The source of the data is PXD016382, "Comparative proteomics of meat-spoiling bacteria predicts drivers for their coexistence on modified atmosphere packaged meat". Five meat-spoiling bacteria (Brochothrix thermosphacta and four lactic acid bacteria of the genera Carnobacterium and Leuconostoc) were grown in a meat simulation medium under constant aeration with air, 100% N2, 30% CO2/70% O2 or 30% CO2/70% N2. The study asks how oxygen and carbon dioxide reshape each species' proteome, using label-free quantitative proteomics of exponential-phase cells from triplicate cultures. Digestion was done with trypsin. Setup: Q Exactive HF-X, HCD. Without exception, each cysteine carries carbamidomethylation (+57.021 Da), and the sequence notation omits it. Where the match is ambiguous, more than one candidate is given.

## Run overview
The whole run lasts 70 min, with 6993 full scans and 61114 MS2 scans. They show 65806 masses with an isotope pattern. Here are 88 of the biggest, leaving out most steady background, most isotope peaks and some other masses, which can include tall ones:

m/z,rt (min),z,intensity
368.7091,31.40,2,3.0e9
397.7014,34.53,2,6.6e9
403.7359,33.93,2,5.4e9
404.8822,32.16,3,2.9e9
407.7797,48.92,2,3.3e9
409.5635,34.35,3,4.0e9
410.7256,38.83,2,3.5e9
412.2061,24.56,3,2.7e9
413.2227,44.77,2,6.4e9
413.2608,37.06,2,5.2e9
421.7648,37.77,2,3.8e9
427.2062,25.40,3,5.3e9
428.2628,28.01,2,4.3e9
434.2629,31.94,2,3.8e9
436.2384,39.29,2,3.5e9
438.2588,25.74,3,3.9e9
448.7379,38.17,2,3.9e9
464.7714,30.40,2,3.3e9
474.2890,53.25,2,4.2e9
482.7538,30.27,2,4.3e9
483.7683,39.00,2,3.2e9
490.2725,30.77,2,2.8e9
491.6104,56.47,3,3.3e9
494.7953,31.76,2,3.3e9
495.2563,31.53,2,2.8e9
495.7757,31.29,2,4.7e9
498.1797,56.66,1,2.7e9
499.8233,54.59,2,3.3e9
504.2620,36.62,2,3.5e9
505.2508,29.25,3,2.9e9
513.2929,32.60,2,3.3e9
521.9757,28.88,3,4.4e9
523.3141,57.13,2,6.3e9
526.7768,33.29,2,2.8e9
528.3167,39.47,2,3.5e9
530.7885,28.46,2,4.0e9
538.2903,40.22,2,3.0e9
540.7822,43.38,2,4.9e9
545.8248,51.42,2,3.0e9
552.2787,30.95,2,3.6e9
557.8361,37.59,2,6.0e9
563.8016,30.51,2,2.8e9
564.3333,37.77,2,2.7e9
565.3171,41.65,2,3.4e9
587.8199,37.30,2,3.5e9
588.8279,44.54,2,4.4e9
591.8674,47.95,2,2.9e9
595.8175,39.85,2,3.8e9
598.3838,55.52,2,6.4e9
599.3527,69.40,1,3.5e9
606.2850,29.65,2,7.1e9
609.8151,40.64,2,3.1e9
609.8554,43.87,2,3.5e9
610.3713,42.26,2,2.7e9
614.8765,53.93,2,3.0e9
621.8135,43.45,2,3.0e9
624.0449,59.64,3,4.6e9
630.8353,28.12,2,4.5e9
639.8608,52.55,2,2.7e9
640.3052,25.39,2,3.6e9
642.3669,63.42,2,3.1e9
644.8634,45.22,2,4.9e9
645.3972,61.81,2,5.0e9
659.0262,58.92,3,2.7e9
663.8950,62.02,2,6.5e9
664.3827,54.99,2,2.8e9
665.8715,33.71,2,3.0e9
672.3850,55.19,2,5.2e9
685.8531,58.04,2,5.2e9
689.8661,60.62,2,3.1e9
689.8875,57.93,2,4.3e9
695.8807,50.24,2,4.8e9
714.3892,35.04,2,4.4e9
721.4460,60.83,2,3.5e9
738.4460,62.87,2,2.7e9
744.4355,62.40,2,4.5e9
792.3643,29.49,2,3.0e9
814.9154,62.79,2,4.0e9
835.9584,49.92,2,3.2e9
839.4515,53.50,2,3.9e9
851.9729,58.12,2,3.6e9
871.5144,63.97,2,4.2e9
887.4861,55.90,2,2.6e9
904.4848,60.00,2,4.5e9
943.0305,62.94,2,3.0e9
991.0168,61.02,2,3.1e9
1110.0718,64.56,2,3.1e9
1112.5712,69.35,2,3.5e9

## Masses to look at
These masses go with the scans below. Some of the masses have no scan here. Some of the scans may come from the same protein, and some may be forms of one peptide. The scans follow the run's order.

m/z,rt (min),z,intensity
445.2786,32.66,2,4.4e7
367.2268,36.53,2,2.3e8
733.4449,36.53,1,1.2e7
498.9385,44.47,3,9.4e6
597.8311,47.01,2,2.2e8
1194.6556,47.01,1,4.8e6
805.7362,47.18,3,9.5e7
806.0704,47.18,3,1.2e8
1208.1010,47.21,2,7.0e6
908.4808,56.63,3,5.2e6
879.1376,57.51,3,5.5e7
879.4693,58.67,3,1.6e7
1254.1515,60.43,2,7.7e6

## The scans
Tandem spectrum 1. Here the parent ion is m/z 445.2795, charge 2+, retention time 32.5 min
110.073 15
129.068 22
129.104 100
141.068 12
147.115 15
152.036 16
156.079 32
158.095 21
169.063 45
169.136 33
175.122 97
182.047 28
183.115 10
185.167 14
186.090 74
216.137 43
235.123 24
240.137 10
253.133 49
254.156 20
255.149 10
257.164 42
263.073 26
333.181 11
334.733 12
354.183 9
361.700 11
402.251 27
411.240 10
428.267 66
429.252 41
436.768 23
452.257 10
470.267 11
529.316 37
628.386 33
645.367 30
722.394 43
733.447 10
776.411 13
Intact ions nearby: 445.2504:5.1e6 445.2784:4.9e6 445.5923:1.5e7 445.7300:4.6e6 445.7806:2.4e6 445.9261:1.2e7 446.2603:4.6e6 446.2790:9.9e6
Annotation:
ion	m/z
y1 +R	175.122
y7	733.447
y1-NH3	158.095
y5-NH3	470.267
Best candidate: RFVALGAR, 90%
From: ATP-dependent zinc metalloprotease FtsH (ftsH, A0A4R9CGJ7)

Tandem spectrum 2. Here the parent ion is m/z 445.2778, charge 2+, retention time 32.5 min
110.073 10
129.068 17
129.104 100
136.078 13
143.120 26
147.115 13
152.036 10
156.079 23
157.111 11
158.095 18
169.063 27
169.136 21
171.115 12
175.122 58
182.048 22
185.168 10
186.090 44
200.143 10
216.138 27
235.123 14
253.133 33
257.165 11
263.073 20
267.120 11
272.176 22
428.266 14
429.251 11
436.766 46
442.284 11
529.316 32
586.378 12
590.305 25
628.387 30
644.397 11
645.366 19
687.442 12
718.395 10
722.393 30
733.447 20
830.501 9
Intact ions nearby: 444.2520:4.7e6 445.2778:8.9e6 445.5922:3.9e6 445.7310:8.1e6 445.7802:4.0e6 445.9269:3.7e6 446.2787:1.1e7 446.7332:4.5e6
Annotation:
ion	m/z
y1 +R	175.122
y6	586.378
y7 +F	733.447
b6	644.397
y1-NH3	158.095
p-NH3^2	436.766
Best candidate: RFVALGAR, 99%
From: ATP-dependent zinc metalloprotease FtsH (ftsH, A0A4R9CGJ7)

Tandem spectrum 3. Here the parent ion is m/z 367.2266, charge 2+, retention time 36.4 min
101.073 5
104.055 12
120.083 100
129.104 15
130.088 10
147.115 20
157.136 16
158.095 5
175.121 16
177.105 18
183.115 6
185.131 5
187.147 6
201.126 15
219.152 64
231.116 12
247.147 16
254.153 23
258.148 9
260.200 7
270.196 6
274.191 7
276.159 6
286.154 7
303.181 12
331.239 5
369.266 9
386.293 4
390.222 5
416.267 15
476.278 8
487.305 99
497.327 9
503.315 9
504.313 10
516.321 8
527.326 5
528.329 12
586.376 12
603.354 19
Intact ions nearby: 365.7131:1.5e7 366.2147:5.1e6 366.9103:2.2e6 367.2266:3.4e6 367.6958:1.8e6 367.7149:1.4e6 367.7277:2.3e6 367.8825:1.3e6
Annotation:
ion	m/z
y1 +R	175.121
y3 +GA	303.181
y4 +L	416.267
y5 +A	487.305
y6 +V	586.376
b2 +FV	247.147
y1-NH3	158.095
y3-NH3	286.154
a2	219.152
internal AL-CO	157.136
internal AL	185.131
imm F	120.083
Best candidate: FVALGAR, 99%
From: ATP-dependent zinc metalloprotease FtsH (ftsH, A0A4R9CGJ7)

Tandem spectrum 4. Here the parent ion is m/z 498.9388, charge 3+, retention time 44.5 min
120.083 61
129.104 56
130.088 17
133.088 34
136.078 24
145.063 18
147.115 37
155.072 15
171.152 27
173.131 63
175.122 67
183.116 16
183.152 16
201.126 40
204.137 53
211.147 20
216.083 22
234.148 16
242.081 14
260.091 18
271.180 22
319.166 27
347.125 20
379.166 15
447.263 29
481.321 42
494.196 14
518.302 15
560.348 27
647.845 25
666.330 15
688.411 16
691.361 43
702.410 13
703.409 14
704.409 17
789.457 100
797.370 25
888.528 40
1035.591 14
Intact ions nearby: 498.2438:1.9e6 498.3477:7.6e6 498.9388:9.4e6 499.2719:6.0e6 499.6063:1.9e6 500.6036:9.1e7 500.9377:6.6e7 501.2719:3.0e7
Annotation:
ion	m/z
y1 +K	147.115
y2 +G	204.137
y3 +D	319.166
y4 +K	447.263
y5 +L	560.348
y6 +Q	688.411
y7 +T	789.457
y8 +V	888.528
y9 +F	1035.591
y9^2	518.302
y12^2 +GSD	647.845
y13^2 +S	691.361
b2 +LS	201.126
y1-H2O	129.104
y1-NH3	130.088
b2-H2O	183.116
a2	173.131
internal SG	145.063
internal GSD-H2O	242.081
internal GSD	260.091
internal SGSD	347.125
imm F	120.083
Best candidate: LSGSDFVTQLKDGK, 99%
From: ATP-dependent zinc metalloprotease FtsH (ftsH, A0A4R9CGJ7)

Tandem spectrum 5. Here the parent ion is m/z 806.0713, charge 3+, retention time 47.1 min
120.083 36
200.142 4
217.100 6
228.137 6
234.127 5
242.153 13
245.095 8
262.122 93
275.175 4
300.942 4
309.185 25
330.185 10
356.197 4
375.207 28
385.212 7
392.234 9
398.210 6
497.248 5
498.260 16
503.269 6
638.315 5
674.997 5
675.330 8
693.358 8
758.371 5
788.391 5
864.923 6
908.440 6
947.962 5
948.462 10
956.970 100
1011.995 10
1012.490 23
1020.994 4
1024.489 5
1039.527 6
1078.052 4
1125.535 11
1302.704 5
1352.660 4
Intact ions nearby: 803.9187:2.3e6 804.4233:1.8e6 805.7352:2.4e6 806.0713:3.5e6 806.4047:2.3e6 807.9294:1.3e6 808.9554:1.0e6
Annotation:
ion	m/z
y2 +QK	275.175
y8	1024.489
y9 +T	1125.535
y11 +NI	1352.660
y12^2 +Y	758.371
y15^2 +GGV	864.923
y16^2 +S	908.440
y17^2 +P	956.970
y18^2 +Q	1020.994
b2 +FN	262.122
b3 +I	375.207
b4 +Q	503.269
y17-H2O^2	947.962
y17-NH3^2	948.462
y18-H2O^2	1011.995
y18-NH3^2	1012.490
b2-NH3	245.095
a2	234.127
internal NI-CO	200.142
internal NI	228.137
internal IQ	242.153
internal NIQ	356.197
internal PSGGV	398.210
imm F	120.083
Best candidate: FNIQPSGGVYNITGEYRDEQK as its M+1 isotope, 99%
From: ATP-dependent zinc metalloprotease FtsH (ftsH, A0A4R9CGJ7)

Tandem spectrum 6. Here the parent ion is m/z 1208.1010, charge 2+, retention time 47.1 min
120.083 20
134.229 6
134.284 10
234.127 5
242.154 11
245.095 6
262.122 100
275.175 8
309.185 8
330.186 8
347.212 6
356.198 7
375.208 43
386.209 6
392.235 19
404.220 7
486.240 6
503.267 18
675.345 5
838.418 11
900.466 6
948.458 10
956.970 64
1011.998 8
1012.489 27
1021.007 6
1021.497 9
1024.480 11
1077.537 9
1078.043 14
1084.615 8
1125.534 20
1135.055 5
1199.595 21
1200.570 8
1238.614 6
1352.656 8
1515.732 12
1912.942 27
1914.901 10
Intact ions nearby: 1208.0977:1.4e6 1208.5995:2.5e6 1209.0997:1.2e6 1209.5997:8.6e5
Annotation:
ion	m/z
y2 +QK	275.175
y3 +E	404.220
y5 +RD	675.345
y6 +Y	838.418
y8 +GE	1024.480
y9 +T	1125.534
y10 +I	1238.614
y11 +N	1352.656
y12 +Y	1515.732
y17	1912.942
y17^2	956.970
y18^2 +Q	1021.007
y19^2 +I	1077.537
b2 +FN	262.122
b3 +I	375.208
b4 +Q	503.267
b9	900.466
b20^2	1135.055
y3-H2O	386.209
y17-NH3^2	948.458
y18-H2O^2	1011.998
y18-NH3^2	1012.489
b2-NH3	245.095
b4-NH3	486.240
a2	234.127
a3	347.212
p-NH3^2	1199.595
internal IQ	242.154
internal NIQ	356.198
imm F	120.083
y19^2 M+1	1078.043
Best candidate: FNIQPSGGVYNITGEYRDEQK, 99%
From: ATP-dependent zinc metalloprotease FtsH (ftsH, A0A4R9CGJ7)

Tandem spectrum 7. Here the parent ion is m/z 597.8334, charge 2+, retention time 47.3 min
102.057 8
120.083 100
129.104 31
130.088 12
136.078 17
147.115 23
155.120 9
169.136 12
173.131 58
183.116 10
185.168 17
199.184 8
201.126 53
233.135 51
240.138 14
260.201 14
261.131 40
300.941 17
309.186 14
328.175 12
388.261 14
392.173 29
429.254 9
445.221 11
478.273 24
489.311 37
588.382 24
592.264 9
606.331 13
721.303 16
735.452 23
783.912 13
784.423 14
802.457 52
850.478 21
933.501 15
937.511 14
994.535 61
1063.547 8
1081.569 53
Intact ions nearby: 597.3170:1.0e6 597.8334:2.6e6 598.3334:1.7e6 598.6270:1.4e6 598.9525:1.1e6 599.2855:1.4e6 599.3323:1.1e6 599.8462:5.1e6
Relative to scan 4, this peptide measures about 300.14 Da lighter. Recurring here: scan 4's b2 and y1. Shifted by that mass: scan 4's y5 to 260.201 (y2 here), y6 to 388.261 (y3 here), y7 to 489.311 (y4 here), y8 to 588.382 (y5 here), y9 to 735.452 (y6 here).
Annotation:
ion	m/z
y1 +K	147.115
y2 +L	260.201
y3 +Q	388.261
y4 +T	489.311
y5 +V	588.382
y6 +F	735.452
y7 +D	850.478
y8 +S	937.511
y9 +G	994.535
y10 +S	1081.569
b2 +LS	201.126
y1-H2O	129.104
y1-NH3	130.088
b2-H2O	183.116
b3-H2O	240.138
a2	173.131
imm F	120.083
Best candidate: LSGSDFVTQLK, 99%
From: ATP-dependent zinc metalloprotease FtsH (ftsH, A0A4R9CGJ7)

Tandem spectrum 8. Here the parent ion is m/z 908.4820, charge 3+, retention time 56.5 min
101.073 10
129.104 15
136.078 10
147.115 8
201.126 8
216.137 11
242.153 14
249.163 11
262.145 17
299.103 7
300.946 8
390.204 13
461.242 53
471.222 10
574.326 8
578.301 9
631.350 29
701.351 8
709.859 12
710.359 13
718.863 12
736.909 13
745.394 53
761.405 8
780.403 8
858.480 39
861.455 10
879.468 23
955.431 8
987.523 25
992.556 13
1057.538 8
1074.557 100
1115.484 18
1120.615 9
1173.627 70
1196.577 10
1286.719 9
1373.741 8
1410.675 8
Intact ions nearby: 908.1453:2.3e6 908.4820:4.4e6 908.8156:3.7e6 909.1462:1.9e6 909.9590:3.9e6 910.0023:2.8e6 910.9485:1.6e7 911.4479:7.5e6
Annotation:
ion	m/z
y1 +K	147.115
y2 +D	262.145
y3 +Q	390.204
y4 +A	461.242
y5 +I	574.326
y6 +G	631.350
y7 +N	745.394
y8 +I	858.480
y9 +E	987.523
y10 +S	1074.557
y11 +V	1173.627
y12 +I	1286.719
y13 +S	1373.741
b2 +SK	216.137
b5 +NFT	578.301
b7 +TT	780.403
b8 +V	879.468
b9 +L	992.556
b10 +Q	1120.615
b13^2 +NDS	718.863
y1-H2O	129.104
y10-NH3	1057.538
b8-H2O	861.455
b13-H2O^2	709.859
internal TV	201.126
internal LQ	242.153
imm Q	101.073
b13-H2O^2 M+1	710.359
Best candidate: SKNFTTTVLQNDSIVSEINGIAQDK as its M+1 isotope, 99%
From: ATP-dependent zinc metalloprotease FtsH (ftsH, A0A4R9CGJ7)

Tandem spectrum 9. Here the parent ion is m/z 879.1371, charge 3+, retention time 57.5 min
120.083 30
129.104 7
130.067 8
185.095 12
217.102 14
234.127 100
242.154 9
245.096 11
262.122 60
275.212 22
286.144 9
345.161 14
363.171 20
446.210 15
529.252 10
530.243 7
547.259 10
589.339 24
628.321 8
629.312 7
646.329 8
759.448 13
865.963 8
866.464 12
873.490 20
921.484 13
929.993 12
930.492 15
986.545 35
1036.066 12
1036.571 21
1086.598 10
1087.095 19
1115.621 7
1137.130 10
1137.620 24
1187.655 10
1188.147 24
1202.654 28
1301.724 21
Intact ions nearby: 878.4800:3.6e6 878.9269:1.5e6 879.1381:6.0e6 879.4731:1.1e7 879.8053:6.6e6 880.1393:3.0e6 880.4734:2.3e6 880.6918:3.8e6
Annotation:
ion	m/z
y2 +KK	275.212
y5 +AQD	589.339
y7 +GI	759.448
y8 +N	873.490
y10 +EI	1115.621
y11 +S	1202.654
y12 +V	1301.724
y16^2	865.963
y17^2 +Q	929.993
y19^2 +VL	1036.066
y20^2 +T	1086.598
y22^2 +TT	1187.655
b2 +NF	262.122
b3 +T	363.171
y1-H2O	129.104
y17-NH3^2	921.484
b2-NH3	245.096
b3-H2O	345.161
b4-H2O	446.210
b5-H2O	547.259
b6-H2O	646.329
a2	234.127
internal LQ	242.154
imm F	120.083
y16^2 M+1	866.464
y17^2 M+1	930.492
y19^2 M+1	1036.571
y20^2 M+1	1087.095
y22^2 M+1	1188.147
Best candidate: NFTTTVLQNDSIVSEINGIAQDKK, 99%
From: ATP-dependent zinc metalloprotease FtsH (ftsH, A0A4R9CGJ7)

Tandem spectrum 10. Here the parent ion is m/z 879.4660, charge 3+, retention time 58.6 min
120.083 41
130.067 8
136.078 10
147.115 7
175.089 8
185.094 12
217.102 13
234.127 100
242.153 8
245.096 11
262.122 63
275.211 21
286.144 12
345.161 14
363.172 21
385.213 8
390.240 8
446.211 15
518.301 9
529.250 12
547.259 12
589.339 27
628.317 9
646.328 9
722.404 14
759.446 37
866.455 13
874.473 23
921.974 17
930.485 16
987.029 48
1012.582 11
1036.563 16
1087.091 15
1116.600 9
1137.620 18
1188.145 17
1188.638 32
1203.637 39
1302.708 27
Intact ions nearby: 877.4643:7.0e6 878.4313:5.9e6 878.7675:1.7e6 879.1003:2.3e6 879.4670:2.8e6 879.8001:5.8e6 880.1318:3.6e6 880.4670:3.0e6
Compared with scan 9, the neutral mass is about 0.99 Da heavier. Shared peaks include scan 9's b2, b3, y2, y5 and y7. Shifted by that mass, divided by the ion's charge: scan 9's y8 to 874.473, y10 to 1116.600, y11 to 1203.637, y12 to 1302.708, y16^2 to 866.455.
Annotation:
ion	m/z
y1 +K	147.115
y2 +K	275.211
y3 +D	390.240
y4 +Q	518.301
y5 +A	589.339
y7 +GI	759.446
y8 +N[Deamidated]	874.473
y10 +EI	1116.600
y11 +S	1203.637
y12 +V	1302.708
y16^2	866.455
y17^2 +Q	930.485
y18^2 +L	987.029
y19^2 +V	1036.563
y20^2 +T	1087.091
y21^2 +T	1137.620
y22^2 +T	1188.145
b2 +NF	262.122
b3 +T	363.172
y17-NH3^2	921.974
b2-NH3	245.096
b3-H2O	345.161
b4-H2O	446.211
b5-H2O	547.259
b6-H2O	646.328
a2	234.127
internal LQ	242.153
internal IN[Deamidated]G	286.144
imm F	120.083
y22^2 M+1	1188.638
Best candidate: NFTTTVLQNDSIVSEIN[Deamidated]GIAQDKK, 99%
From: ATP-dependent zinc metalloprotease FtsH (ftsH, A0A4R9CGJ7)

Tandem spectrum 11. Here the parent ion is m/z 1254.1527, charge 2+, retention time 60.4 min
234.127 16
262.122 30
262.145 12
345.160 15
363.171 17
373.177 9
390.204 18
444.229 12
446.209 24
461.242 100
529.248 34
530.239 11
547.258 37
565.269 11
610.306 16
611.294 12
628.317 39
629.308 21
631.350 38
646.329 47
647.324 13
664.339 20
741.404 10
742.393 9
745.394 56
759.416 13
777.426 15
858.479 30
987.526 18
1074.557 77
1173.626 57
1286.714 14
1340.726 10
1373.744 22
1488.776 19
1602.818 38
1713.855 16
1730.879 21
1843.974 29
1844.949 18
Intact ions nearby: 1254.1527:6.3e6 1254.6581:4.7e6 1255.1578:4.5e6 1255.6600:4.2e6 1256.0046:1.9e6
Relative to scan 9, this peptide measures about 128.10 Da lighter. Shared peaks include that scan's b2 and b3. Moved by the same mass: scan 9's y5 to 461.242 (y4 here), y7 to 631.350 (y6 here), y8 to 745.394 (y7 here), y10 to 987.526 (y9 here), y11 to 1074.557 (y10 here).
Annotation:
ion	m/z
y2 +DK	262.145
y3 +Q	390.204
y4 +A	461.242
y6 +GI	631.350
y7 +N	745.394
y8 +I	858.479
y9 +E	987.526
y10 +S	1074.557
y11 +V	1173.626
y12 +I	1286.714
y13 +S	1373.744
y14 +D	1488.776
y15 +N	1602.818
y16 +Q	1730.879
y17 +L	1843.974
b2 +NF	262.122
b3 +T	363.171
b5 +TT	565.269
b6 +V	664.339
b7 +L	777.426
y3-NH3	373.177
y16-NH3	1713.855
b3-H2O	345.160
b4-H2O	446.209
b5-H2O	547.258
b6-H2O	646.329
b7-H2O	759.416
a2	234.127
Best candidate: NFTTTVLQNDSIVSEINGIAQDK, 99%
From: ATP-dependent zinc metalloprotease FtsH (ftsH, A0A4R9CGJ7)

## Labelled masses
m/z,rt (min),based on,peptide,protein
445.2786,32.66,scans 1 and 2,RFVALGAR,ftsH
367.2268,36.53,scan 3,FVALGAR,ftsH
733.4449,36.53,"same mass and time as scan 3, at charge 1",FVALGAR,ftsH
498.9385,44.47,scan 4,LSGSDFVTQLKDGK,ftsH
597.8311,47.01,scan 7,LSGSDFVTQLK,ftsH
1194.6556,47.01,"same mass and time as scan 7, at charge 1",LSGSDFVTQLK,ftsH
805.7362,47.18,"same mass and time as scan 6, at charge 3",FNIQPSGGVYNITGEYRDEQK,ftsH
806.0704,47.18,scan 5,FNIQPSGGVYNITGEYRDEQK as its M+1 isotope,ftsH
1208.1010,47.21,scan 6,FNIQPSGGVYNITGEYRDEQK,ftsH
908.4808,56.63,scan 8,SKNFTTTVLQNDSIVSEINGIAQDK as its M+1 isotope,ftsH
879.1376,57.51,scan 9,NFTTTVLQNDSIVSEINGIAQDKK,ftsH
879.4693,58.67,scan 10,NFTTTVLQNDSIVSEIN[Deamidated]GIAQDKK,ftsH
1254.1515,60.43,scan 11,NFTTTVLQNDSIVSEINGIAQDK,ftsH

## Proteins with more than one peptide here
- Scans 1, 2, 3, 4, 5, 6, 7, 8, 9, 10 and 11: 8 peptides of ATP-dependent zinc metalloprotease FtsH (ftsH, A0A4R9CGJ7). These scans cover residues 39-52, 56-76, 94-119 and 213-220 of its 724 residues.